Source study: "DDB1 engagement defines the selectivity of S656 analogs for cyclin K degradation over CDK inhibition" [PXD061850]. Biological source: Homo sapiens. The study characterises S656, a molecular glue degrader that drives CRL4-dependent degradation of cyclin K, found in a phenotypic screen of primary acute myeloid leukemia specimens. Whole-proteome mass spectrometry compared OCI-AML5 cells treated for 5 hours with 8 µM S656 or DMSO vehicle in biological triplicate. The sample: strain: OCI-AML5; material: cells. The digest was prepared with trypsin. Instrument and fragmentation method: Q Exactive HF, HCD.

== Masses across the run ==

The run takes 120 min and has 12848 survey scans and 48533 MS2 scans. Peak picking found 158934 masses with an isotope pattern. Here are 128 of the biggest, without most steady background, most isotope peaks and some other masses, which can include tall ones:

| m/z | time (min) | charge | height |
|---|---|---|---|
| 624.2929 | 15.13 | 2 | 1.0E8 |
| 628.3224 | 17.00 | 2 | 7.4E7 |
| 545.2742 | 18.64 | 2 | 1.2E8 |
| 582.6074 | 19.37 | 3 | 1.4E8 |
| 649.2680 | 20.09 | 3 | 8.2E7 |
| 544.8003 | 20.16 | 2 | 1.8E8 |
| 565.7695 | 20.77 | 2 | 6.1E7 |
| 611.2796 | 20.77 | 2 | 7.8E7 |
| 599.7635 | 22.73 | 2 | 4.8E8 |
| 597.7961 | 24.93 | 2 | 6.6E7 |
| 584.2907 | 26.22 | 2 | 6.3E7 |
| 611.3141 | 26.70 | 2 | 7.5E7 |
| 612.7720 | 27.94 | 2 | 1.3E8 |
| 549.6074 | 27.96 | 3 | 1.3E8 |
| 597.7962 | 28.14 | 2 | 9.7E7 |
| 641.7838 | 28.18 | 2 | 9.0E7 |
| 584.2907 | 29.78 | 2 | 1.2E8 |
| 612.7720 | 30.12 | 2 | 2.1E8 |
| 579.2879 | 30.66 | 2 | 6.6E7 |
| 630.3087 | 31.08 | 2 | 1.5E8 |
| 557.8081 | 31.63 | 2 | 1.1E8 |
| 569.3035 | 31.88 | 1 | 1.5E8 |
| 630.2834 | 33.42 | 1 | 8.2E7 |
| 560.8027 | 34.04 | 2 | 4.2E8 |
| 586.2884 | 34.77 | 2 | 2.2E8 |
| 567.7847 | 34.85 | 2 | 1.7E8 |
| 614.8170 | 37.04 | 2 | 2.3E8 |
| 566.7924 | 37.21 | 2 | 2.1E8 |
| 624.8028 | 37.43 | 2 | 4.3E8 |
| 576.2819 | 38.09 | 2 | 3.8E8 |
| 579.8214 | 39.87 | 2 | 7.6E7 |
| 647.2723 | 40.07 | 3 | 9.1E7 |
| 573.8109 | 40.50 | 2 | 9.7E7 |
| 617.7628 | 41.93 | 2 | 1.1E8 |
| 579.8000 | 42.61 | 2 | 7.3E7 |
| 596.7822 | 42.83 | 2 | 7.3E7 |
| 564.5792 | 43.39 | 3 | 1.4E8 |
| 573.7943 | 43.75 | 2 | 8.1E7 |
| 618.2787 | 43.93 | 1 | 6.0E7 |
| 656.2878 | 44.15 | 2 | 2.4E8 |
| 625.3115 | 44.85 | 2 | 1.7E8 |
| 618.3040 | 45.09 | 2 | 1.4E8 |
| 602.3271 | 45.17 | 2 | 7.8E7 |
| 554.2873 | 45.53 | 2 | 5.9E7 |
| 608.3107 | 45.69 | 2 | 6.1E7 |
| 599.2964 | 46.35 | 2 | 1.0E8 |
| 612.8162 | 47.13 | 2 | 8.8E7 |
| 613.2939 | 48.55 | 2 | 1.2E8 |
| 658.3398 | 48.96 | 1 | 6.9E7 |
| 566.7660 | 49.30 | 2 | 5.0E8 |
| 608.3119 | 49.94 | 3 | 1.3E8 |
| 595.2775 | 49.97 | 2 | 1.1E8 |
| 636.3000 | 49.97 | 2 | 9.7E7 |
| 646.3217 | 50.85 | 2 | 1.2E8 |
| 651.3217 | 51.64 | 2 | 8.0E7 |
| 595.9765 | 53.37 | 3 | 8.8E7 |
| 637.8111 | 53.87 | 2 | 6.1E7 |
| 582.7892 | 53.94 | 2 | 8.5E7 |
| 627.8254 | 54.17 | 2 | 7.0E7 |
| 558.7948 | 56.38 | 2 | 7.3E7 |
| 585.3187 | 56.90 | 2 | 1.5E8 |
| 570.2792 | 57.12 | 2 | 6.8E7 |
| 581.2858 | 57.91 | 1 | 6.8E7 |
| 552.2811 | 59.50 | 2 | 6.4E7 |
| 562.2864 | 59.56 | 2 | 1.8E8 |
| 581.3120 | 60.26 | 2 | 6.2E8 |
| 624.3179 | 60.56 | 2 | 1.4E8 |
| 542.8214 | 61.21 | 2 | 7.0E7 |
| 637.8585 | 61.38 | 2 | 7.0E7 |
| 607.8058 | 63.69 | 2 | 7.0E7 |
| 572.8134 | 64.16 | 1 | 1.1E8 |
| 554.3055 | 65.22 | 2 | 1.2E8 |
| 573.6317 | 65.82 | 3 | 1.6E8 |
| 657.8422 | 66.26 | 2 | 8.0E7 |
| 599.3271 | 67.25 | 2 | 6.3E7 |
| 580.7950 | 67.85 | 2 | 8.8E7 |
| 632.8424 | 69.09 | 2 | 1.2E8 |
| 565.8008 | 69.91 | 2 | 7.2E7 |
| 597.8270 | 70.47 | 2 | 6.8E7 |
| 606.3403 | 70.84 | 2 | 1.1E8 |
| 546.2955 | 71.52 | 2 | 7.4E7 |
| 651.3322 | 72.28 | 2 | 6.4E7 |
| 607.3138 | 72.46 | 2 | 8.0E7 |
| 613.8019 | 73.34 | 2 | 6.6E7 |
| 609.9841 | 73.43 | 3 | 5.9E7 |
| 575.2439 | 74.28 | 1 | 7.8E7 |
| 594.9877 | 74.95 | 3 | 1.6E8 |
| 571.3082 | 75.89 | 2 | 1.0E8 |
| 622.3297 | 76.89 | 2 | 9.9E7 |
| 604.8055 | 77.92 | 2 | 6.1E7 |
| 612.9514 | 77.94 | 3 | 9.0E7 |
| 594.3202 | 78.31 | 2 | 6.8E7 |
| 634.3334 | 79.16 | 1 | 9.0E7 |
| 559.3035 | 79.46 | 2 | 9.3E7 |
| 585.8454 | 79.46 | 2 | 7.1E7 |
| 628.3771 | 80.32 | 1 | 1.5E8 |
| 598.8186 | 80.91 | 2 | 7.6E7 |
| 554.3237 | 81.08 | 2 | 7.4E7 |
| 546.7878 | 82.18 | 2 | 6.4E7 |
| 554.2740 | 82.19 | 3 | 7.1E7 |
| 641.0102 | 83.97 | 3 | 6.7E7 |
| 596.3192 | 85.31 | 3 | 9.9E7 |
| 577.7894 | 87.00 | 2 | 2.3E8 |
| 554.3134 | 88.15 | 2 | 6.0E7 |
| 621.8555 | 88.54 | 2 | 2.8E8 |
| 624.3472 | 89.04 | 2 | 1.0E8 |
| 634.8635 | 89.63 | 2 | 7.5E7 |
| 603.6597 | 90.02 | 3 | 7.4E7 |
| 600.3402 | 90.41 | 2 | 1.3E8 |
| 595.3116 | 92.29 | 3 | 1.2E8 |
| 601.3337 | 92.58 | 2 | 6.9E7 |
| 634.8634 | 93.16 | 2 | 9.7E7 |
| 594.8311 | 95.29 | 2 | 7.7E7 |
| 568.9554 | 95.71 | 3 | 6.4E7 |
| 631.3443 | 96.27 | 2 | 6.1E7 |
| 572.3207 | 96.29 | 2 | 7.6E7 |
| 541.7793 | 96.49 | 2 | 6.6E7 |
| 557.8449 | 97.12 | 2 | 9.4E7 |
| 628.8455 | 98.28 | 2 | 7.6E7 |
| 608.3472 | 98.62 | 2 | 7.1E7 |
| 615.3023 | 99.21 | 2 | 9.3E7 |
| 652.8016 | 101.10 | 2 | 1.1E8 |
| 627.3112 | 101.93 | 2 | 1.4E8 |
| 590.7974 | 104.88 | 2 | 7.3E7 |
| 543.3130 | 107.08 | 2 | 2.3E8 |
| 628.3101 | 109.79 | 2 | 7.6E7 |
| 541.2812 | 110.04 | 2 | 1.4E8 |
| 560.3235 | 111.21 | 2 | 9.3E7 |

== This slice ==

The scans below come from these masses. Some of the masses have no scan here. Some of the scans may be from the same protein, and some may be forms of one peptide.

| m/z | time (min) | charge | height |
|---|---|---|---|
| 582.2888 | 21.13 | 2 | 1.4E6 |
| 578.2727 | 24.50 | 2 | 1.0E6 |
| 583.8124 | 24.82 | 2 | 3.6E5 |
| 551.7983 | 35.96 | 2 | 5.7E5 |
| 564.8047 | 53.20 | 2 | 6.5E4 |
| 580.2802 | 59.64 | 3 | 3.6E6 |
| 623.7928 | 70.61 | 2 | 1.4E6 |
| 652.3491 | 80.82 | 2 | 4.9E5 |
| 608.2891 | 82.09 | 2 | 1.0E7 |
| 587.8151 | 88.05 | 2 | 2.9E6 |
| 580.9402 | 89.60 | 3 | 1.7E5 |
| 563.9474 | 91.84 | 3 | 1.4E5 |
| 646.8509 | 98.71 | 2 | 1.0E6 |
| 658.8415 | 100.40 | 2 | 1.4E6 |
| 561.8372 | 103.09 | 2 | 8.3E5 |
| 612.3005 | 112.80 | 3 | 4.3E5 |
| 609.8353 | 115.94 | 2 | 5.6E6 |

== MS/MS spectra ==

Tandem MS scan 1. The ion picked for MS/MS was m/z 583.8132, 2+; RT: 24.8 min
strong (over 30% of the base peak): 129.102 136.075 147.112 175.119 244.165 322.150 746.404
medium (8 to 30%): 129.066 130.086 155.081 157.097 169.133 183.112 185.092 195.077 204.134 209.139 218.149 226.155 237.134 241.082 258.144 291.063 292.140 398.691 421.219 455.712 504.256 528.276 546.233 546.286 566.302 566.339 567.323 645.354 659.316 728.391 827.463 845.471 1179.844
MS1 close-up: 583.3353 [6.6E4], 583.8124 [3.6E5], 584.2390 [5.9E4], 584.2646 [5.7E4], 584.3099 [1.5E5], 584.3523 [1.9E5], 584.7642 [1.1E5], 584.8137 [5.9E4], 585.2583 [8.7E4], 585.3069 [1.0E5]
Marked peaks: 129.10 (y1-H2O+); 130.09 (y1-NH3+); 147.11 (y1+); 157.10 (a2+); 185.09 (b2+); 209.14 (internal HV-CO); 226.16 (y2-H2O+); 237.13 (internal HV); 244.17 (y2+); 322.15 (b3+); 421.22 (b4+); 504.26 (b5-H2O+); 528.28 (y6-H2O+); 546.29 (y6+); 645.35 (y7+); 728.39 (y8-H2O+); 746.40 (y8+); 827.46 (y9-H2O+); 845.47 (y9+)
Plausible peptides:
1) [Delta:H(2)C(2)]-SAHVTVSGGTPK | probable, 90%
Source protein: Nucleolar and spindle-associated protein 1 (NUSAP1, Q9BXS6)

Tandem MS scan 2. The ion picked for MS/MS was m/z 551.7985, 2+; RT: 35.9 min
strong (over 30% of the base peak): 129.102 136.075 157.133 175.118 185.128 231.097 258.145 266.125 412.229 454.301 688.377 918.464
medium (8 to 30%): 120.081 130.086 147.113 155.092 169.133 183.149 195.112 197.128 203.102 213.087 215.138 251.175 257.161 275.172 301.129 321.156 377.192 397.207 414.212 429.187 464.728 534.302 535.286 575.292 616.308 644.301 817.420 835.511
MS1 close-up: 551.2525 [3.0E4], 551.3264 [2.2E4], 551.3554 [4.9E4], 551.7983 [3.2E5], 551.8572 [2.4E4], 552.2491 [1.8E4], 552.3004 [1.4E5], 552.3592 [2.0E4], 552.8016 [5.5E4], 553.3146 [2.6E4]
Marked peaks: 129.10 (y1-H2O+); 130.09 (y1-NH3+); 136.08 (Y immonium); 147.11 (y1+); 157.13 (a2+); 185.13 (b2+); 203.10 (internal TE-CO); 213.09 (internal TE-H2O); 231.10 (internal TE); 257.16 (y2-H2O+); 258.15 (y2-NH3+); 266.13 (internal HQ); 275.17 (y2+); 301.13 (internal YH); 397.21 (b4-H2O+); 412.23 (y3+); 414.21 (internal LYH); 429.19 (internal YHQ); 575.29 (y4+); 688.38 (y5+); 817.42 (y6+); 918.46 (y7+)
Plausible peptides:
1) LATELYHQK | confident, 99%
Source protein: Glutamine--fructose-6-phosphate aminotransferase [isomerizing] 1 (GFPT1, Q06210)

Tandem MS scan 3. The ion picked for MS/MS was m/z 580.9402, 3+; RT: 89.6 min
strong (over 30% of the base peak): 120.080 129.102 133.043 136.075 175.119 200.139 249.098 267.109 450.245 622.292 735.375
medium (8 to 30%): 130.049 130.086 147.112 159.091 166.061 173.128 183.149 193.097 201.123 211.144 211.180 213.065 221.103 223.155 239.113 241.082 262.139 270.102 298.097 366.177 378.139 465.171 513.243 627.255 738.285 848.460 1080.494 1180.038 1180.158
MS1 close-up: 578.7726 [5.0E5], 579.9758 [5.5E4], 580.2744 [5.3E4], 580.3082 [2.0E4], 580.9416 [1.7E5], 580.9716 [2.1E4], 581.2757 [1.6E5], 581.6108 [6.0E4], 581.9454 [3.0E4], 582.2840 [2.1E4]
Marked peaks: 120.08 (F immonium); 133.04 (C(cam) immonium); 173.13 (internal SL-CO); 175.12 (y1+); 201.12 (internal SL); 239.11 (a2+); 249.10 (b2-H2O+); 267.11 (b2+); 270.10 (internal C[Carbamidomethyl]H-CO); 298.10 (internal C[Carbamidomethyl]H); 378.14 (b3-H2O+); 450.25 (y3+); 465.17 (b4-H2O+); 622.29 (y5+); 735.38 (y6+); 738.29 (b6-H2O+); 848.46 (y7+)
Plausible peptides:
1) EHESLC[Carbamidomethyl]HILGDFQR | probable, 90%
Source protein: DNA replication ATP-dependent helicase/nuclease DNA2 (DNA2, P51530)

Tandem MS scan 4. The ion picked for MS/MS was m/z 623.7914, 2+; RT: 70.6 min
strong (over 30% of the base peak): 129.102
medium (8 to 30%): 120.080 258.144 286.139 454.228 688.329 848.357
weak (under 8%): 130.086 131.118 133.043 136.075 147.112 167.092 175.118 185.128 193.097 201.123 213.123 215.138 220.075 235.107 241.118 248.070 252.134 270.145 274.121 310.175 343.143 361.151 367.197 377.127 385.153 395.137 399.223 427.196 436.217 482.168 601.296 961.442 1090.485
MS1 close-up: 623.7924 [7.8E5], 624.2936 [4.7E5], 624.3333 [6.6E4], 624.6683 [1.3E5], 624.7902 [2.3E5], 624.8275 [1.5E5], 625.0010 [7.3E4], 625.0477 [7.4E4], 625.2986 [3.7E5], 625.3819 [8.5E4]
Marked peaks: 120.08 (F immonium); 129.10 (a1+); 130.09 (y1-NH3+); 133.04 (C(cam) immonium); 136.08 (Y immonium); 147.11 (y1+); 220.08 (internal C[Carbamidomethyl]S-CO); 235.11 (internal SF); 248.07 (internal C[Carbamidomethyl]S); 258.14 (a2+); 274.12 (internal LC[Carbamidomethyl]); 286.14 (b2+); 310.18 (y2+); 343.14 (internal LC[Carbamidomethyl]S-H2O); 361.15 (internal LC[Carbamidomethyl]S); 367.20 (y3+); 377.13 (internal C[Carbamidomethyl]SF-H2O); 395.14 (internal C[Carbamidomethyl]SF); 399.22 (b3+); 436.22 (y4-H2O+); 454.23 (y4+); 482.17 (internal C[Carbamidomethyl]SFS); 601.30 (y5+); 688.33 (y6+); 848.36 (y7+); 961.44 (y8+); 1090.49 (y9+)
Plausible peptides:
1) [Carbamidomethyl]-VELC[Carbamidomethyl]SFSGYK | probable, 90%
Source protein: Large ribosomal subunit protein eL24 (RPL24, P83731)

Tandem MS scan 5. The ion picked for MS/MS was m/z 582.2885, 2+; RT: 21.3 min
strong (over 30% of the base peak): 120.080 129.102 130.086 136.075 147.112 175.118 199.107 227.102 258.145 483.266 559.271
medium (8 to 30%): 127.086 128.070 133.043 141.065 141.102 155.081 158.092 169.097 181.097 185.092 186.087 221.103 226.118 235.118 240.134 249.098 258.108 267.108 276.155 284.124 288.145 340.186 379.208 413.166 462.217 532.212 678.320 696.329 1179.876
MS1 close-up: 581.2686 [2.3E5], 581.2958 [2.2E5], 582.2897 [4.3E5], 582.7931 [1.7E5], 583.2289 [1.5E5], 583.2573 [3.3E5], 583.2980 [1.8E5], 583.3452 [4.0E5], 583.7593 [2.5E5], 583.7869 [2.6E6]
Marked peaks: 128.07 (a1+); 129.10 (y1-H2O+); 130.09 (y1-NH3+); 141.10 (internal PA-CO); 147.11 (y1+); 169.10 (internal PA); 199.11 (a2+); 227.10 (b2+); 235.12 (internal HP); 258.15 (y2-H2O+); 276.16 (y2+); 284.12 (internal PAD); 340.19 (b3+); 379.21 (internal IQH); 413.17 (internal PADE); 462.22 (y4+); 559.27 (y5+); 678.32 (y6-H2O+); 696.33 (y6+)
Plausible peptides:
1) [Delta:H(2)C(2)]-EAIQHPADEK | probable, 90%
Source protein: CYFIP-related Rac1 interactor B (CYRIB, Q9NUQ9)

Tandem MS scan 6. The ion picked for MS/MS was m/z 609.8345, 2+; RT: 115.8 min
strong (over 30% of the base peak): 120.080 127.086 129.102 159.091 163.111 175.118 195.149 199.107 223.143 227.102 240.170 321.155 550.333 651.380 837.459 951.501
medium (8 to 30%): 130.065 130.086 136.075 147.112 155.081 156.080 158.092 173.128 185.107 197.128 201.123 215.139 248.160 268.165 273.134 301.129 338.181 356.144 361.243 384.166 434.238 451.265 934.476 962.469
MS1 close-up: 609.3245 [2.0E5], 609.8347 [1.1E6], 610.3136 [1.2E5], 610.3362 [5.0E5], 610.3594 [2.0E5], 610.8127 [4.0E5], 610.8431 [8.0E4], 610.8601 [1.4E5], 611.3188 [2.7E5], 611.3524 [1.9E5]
Marked peaks: 127.09 (a1+); 136.08 (Y immonium); 155.08 (b1+); 158.09 (y1-NH3+); 159.09 (W immonium); 173.13 (internal TV-CO); 175.12 (y1+); 201.12 (internal TV); 240.17 (a2+); 268.17 (b2+); 273.13 (internal NW-CO); 301.13 (internal NW); 321.16 (y2-NH3+); 338.18 (y2+); 434.24 (y3-NH3+); 451.27 (y3+); 550.33 (y4+); 651.38 (y5+); 837.46 (y6+); 934.48 (y7-NH3+); 951.50 (y7+)
Plausible peptides:
1) [Delta:H(2)C(2)]-QINWTVLYR | probable, 90%
Source protein: Large ribosomal subunit protein eL24 (RPL24, P83731)

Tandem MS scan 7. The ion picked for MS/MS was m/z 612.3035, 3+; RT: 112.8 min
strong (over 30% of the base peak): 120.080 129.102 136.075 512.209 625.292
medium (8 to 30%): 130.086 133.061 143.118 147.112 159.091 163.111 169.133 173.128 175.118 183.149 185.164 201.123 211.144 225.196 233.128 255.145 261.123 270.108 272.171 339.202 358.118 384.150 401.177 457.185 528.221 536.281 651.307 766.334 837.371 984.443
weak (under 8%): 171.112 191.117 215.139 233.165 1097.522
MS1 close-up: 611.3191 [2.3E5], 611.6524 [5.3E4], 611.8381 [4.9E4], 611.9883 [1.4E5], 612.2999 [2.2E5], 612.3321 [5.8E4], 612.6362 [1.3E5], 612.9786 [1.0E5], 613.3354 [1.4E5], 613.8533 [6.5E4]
Marked peaks: 120.08 (F immonium); 136.08 (Y immonium); 175.12 (y1+); 233.13 (internal YP-CO); 255.15 (y2-NH3+); 261.12 (internal YP); 270.11 (b2+); 272.17 (y2+); 384.15 (b3+); 512.21 (b4+); 536.28 (y4+); 625.29 (b5+); 651.31 (y5+); 766.33 (y6+); 837.37 (y7+); 984.44 (y8+); 1097.52 (y9+)
Plausible peptides:
1) [Delta:H(2)C(2)]-NENQLIIFADDTYPR | probable, 90%
Source protein: Splicing factor 3B subunit 3 (SF3B3, Q15393)

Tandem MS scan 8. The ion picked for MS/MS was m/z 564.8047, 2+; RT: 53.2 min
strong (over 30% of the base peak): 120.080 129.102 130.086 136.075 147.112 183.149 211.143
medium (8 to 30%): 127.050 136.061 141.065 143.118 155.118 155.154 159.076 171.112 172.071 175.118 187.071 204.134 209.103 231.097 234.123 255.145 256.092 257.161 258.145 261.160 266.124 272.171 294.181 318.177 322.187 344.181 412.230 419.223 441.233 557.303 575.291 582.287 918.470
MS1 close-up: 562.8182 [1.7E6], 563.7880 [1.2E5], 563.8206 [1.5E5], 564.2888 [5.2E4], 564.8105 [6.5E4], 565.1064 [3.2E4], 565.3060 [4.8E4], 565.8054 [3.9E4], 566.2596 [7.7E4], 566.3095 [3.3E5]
Compared with scan 2, this peptide measures about 26.01 Da heavier. Recurring here: that scan's y1+, y3+, y4+ and y7+. Shifted by that mass: scan 2's b2+ to 211.14.
Marked peaks: 129.10 (y1-H2O+); 130.09 (y1-NH3+); 136.08 (Y immonium); 147.11 (y1+); 183.15 (a2+); 211.14 (b2+); 257.16 (y2-H2O+); 258.15 (y2-NH3+); 294.18 (b3-H2O+); 344.18 (internal TEL); 412.23 (y3+); 441.23 (b4+); 575.29 (y4+); 918.47 (y7+)
Plausible peptides:
1) [Delta:H(2)C(2)]-LATELYHQK | probable, 85%
2) anything else | unlikely, 15%
Source protein: Glutamine--fructose-6-phosphate aminotransferase [isomerizing] 1 (GFPT1, Q06210)

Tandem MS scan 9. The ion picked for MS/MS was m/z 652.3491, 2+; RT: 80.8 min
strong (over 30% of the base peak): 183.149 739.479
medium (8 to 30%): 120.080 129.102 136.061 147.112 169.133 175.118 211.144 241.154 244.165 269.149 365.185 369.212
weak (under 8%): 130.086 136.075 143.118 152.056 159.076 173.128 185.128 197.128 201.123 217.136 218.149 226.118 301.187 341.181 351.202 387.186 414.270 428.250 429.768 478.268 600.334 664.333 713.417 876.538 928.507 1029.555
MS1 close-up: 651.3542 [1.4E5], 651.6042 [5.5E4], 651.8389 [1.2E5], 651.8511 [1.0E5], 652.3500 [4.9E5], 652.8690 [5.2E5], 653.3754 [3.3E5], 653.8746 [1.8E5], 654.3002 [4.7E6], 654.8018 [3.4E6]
Marked peaks: 129.10 (y1-H2O+); 130.09 (y1-NH3+); 147.11 (y1+); 159.08 (internal TG); 183.15 (a2+); 185.13 (internal LA); 201.12 (y2-NH3+); 211.14 (b2+); 218.15 (y2+); 301.19 (y3-CH4SO+); 351.20 (b4-H2O+); 365.19 (y3+); 369.21 (b4+); 387.19 (internal SLAD); 414.27 (y4-CH4SO+); 478.27 (y4+); 600.33 (y6-CH4SO+); 664.33 (y6+); 713.42 (y7-CH4SO+); 928.51 (y10-CH4SO+); 1029.56 (y11-CH4SO+)
Plausible peptides:
1) [Delta:H(2)C(2)]-AITGASLADIM[Oxidation]AK | probable, 85%
2) anything else | unlikely, 15%
Source protein: Large ribosomal subunit protein eL24 (RPL24, P83731)

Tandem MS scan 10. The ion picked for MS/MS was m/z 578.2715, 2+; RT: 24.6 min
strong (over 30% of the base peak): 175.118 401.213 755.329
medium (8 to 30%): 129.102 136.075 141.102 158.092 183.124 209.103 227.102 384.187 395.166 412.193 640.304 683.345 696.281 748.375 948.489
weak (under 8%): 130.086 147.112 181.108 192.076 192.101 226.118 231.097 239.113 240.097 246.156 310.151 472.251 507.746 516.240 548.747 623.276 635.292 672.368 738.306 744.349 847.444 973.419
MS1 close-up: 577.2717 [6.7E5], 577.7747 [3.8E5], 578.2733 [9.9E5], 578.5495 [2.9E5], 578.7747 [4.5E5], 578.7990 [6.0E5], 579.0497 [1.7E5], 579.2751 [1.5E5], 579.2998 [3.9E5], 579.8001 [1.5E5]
Marked peaks: 158.09 (y1-NH3+); 175.12 (y1+); 183.12 (b1+); 227.10 (internal PE); 384.19 (y3-NH3+); 395.17 (b3-NH3+); 401.21 (y3+); 412.19 (b3+); 516.24 (y4+); 623.28 (b5-NH3+); 640.30 (b5+); 738.31 (b6-NH3+); 744.35 (y6+); 755.33 (b6+); 973.42 (y8+)
Plausible peptides:
1) [Delta:H(2)C(2)]-RNDLDDPER | probable, 85%
2) anything else | unlikely, 15%
Source protein: Splicing factor 3B subunit 3 (SF3B3, Q15393)

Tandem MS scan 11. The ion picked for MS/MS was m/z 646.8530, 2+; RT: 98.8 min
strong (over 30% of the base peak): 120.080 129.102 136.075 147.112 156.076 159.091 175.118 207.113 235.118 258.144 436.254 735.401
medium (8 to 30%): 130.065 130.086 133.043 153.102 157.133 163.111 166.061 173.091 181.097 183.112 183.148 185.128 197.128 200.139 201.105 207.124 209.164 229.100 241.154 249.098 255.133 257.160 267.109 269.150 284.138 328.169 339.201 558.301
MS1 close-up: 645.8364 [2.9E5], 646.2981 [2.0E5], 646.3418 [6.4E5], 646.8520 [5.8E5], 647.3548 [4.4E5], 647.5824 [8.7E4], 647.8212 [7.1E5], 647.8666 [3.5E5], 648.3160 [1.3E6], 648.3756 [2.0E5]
Marked peaks: 129.10 (y1-H2O+); 130.09 (y1-NH3+); 147.11 (y1+); 159.09 (W immonium); 209.16 (a2+); 257.16 (y2-H2O+); 258.14 (y2-NH3+); 328.17 (y5-H2O++); 436.25 (b4+); 558.30 (y4+); 735.40 (b7+)
Plausible peptides:
1) [Delta:H(2)C(2)]-PLAQLADPWQK | possible, 40%
2) anything else | possible, 60%
Source protein: Ribosomal protein S6 kinase alpha-3 (RPS6KA3, P51812), if the peptide is right

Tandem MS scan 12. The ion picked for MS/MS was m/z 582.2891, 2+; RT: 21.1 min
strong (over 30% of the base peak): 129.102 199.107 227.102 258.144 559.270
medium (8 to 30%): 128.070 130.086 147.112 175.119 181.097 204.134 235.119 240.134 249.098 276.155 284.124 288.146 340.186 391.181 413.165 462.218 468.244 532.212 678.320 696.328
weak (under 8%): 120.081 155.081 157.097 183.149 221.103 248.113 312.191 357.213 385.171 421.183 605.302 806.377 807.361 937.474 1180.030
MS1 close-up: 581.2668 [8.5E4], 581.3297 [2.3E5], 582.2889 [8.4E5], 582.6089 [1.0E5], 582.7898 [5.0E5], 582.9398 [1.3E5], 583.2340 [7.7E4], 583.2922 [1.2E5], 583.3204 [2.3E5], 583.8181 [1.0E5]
Same precursor as scan 5 and at about the same time. Recurring here: scan 5's b2+, b3+, y1+, y2+, y4+, y5+ and y6+.
Marked peaks: 128.07 (a1+); 129.10 (y1-H2O+); 130.09 (y1-NH3+); 147.11 (y1+); 199.11 (a2+); 227.10 (b2+); 235.12 (internal HP); 258.14 (y2-H2O+); 276.16 (y2+); 284.12 (internal PAD); 312.19 (a3+); 340.19 (b3+); 391.18 (y3+); 413.17 (internal PADE); 421.18 (internal HPAD); 462.22 (y4+); 468.24 (b4+); 559.27 (y5+); 605.30 (b5+); 678.32 (y6-H2O+); 696.33 (y6+); 806.38 (y7-H2O+); 807.36 (y7-NH3+); 937.47 (y8+)
Plausible peptides:
1) [Delta:H(2)C(2)]-EAIQHPADEK | probable, 90%
Source protein: CYFIP-related Rac1 interactor B (CYRIB, Q9NUQ9)

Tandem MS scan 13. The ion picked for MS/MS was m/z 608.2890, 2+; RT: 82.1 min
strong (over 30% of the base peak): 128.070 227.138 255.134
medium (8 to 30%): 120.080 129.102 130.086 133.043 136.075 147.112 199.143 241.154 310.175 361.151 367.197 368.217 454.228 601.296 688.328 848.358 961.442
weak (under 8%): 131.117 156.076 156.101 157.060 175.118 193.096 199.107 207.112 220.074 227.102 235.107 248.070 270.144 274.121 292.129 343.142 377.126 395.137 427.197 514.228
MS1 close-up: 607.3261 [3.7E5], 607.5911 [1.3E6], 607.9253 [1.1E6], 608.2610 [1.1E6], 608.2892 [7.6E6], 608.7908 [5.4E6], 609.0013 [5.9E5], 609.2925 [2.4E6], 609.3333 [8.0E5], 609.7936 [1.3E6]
Against scan 4, this peptide measures about 31.00 Da lighter. Recurring here: that scan's y1+, y2+, y3+, y4+, y5+, y6+, y7+ and y8+. Moved by the same mass: that scan's b2+ to 255.13, b3+ to 368.22.
Marked peaks: 120.08 (F immonium); 129.10 (y1-H2O+); 130.09 (y1-NH3+); 133.04 (C(cam) immonium); 136.08 (Y immonium); 147.11 (y1+); 207.11 (internal SF-CO); 220.07 (internal C[Carbamidomethyl]S-CO); 227.14 (a2+); 235.11 (internal SF); 248.07 (internal C[Carbamidomethyl]S); 255.13 (b2+); 274.12 (internal LC[Carbamidomethyl]); 292.13 (internal FSG); 310.18 (y2+); 343.14 (internal LC[Carbamidomethyl]S-H2O); 361.15 (internal LC[Carbamidomethyl]S); 367.20 (y3+); 368.22 (b3+); 377.13 (internal C[Carbamidomethyl]SF-H2O); 395.14 (internal C[Carbamidomethyl]SF); 454.23 (y4+); 601.30 (y5+); 688.33 (y6+); 848.36 (y7+); 961.44 (y8+)
Plausible peptides:
1) [Delta:H(2)C(2)]-VELC[Carbamidomethyl]SFSGYK | probable, 85%
2) anything else | unlikely, 15%
Source protein: Large ribosomal subunit protein eL24 (RPL24, P83731)

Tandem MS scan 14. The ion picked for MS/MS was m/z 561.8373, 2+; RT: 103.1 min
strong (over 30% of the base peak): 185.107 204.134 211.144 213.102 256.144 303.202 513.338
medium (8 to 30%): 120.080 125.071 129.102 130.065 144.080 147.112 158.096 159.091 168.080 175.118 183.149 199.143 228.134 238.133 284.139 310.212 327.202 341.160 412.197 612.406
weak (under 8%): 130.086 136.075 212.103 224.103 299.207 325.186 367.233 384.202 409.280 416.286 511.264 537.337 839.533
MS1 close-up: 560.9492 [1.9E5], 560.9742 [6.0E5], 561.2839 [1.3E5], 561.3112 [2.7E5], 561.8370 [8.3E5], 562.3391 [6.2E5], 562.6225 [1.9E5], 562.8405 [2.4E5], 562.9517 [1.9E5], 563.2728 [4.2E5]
Marked peaks: 129.10 (y1-H2O+); 130.09 (y1-NH3+); 147.11 (y1+); 159.09 (W immonium); 183.15 (internal PL-CO); 199.14 (internal VV); 204.13 (y2+); 211.14 (internal PL); 228.13 (internal GAV); 256.14 (a2+); 284.14 (b2+); 303.20 (y3+); 310.21 (internal VPL); 327.20 (internal GAVV); 341.16 (b3+); 367.23 (internal AVVP); 384.20 (a4+); 409.28 (internal VVPL); 412.20 (b4+); 416.29 (y4+); 511.26 (b5+); 513.34 (y5+); 612.41 (y6+); 839.53 (y9+)
Plausible peptides:
1) [Delta:H(2)C(2)]-AWGAVVPLVGK | probable, 90%
Source protein: CYFIP-related Rac1 interactor B (CYRIB, Q9NUQ9)

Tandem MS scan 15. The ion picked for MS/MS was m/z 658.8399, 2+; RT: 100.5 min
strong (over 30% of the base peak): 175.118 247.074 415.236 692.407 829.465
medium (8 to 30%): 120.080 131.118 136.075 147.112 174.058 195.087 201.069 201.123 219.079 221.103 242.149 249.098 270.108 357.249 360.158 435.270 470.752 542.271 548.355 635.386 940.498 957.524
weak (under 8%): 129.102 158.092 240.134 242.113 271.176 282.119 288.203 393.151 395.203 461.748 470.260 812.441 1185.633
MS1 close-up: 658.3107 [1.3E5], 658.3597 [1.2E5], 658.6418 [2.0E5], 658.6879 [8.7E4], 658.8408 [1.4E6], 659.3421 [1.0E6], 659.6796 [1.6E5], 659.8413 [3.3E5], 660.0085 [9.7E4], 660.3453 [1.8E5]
Marked peaks: 158.09 (y1-NH3+); 175.12 (y1+); 219.08 (a2+); 242.15 (internal LGA); 247.07 (b2+); 360.16 (b3+); 415.24 (y8++); 470.26 (y10-H2O++); 470.75 (y10-NH3++); 812.44 (y8-NH3+); 829.47 (y8+); 940.50 (y10-NH3+); 957.52 (y10+)
Plausible peptides:
1) [Acetyl]-M[Oxidation]GLGAGPGQTLTR | possible, 40%
2) DMLQWDPKKR | unlikely, 20%
3) anything else | possible, 40%
Source protein: Isoform 2 of Ciliary microtubule associated protein 1B (CIMAP1B, A8MYP8-2), if the peptide is right

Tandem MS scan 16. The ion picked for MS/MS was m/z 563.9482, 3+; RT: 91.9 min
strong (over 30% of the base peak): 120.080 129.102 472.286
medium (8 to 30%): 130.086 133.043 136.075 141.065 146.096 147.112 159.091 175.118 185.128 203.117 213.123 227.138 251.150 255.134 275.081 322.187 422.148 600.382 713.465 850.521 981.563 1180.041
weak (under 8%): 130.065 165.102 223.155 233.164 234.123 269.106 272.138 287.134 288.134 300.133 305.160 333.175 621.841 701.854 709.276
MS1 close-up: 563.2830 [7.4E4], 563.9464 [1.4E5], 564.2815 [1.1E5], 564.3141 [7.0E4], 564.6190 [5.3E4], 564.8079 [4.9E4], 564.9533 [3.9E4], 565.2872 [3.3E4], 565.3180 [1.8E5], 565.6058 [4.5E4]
Marked peaks: 120.08 (F immonium); 133.04 (C(cam) immonium); 141.07 (b2+); 175.12 (y1+); 223.16 (internal HL-CO); 251.15 (internal HL); 269.11 (internal MH); 275.08 (internal C[Carbamidomethyl]N); 288.13 (b3+); 422.15 (internal FC[Carbamidomethyl]N); 472.29 (y4+); 600.38 (y5+); 621.84 (y10++); 701.85 (y11++); 709.28 (b6+); 713.47 (y6+); 850.52 (y7+); 981.56 (y8+)
Plausible peptides:
1) [Delta:H(2)C(2)]-GGFC[Carbamidomethyl]NFMHLKPISR | probable, 85%
2) anything else | unlikely, 15%
Source protein: Splicing factor U2AF 35 kDa subunit (U2AF1, Q01081)

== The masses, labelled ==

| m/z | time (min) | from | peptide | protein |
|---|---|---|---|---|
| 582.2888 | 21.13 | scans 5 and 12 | [Delta:H(2)C(2)]-EAIQHPADEK | CYRIB |
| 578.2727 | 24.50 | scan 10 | [Delta:H(2)C(2)]-RNDLDDPER | SF3B3 |
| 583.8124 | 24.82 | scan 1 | [Delta:H(2)C(2)]-SAHVTVSGGTPK | NUSAP1 |
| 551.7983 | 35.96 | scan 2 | LATELYHQK | GFPT1 |
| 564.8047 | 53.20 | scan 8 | [Delta:H(2)C(2)]-LATELYHQK | GFPT1 |
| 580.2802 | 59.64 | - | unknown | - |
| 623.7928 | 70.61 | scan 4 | [Carbamidomethyl]-VELC[Carbamidomethyl]SFSGYK | RPL24 |
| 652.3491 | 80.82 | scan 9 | [Delta:H(2)C(2)]-AITGASLADIM[Oxidation]AK | RPL24 |
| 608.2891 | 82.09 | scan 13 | [Delta:H(2)C(2)]-VELC[Carbamidomethyl]SFSGYK | RPL24 |
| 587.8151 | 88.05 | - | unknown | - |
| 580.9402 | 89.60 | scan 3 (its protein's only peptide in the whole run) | EHESLC[Carbamidomethyl]HILGDFQR | DNA2 (rests on one peptide) |
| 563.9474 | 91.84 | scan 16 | [Delta:H(2)C(2)]-GGFC[Carbamidomethyl]NFMHLKPISR | U2AF1 |
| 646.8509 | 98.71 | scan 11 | [Delta:H(2)C(2)]-PLAQLADPWQK (only a guess) | RPS6KA3, if the peptide is right |
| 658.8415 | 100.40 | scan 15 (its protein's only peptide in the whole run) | [Acetyl]-M[Oxidation]GLGAGPGQTLTR (only a guess) | CIMAP1B, if the peptide is right (rests on one peptide) |
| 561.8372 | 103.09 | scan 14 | [Delta:H(2)C(2)]-AWGAVVPLVGK | CYRIB |
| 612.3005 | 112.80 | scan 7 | [Delta:H(2)C(2)]-NENQLIIFADDTYPR | SF3B3 |
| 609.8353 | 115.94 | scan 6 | [Delta:H(2)C(2)]-QINWTVLYR | RPL24 |

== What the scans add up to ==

- Scans 4, 6, 9 and 13: 3 peptides of Large ribosomal subunit protein eL24 (RPL24, P83731). These scans cover residues 3-12, 48-56 and 81-93 of its 157 residues.
- Scans 5, 12 and 14: 2 peptides of CYFIP-related Rac1 interactor B (CYRIB, Q9NUQ9). These scans cover residues 65-74 and 79-89 of its 324 residues.
- Scans 7 and 10: 2 peptides of Splicing factor 3B subunit 3 (SF3B3, Q15393). These scans cover residues 275-283 and 1017-1031 of its 1217 residues.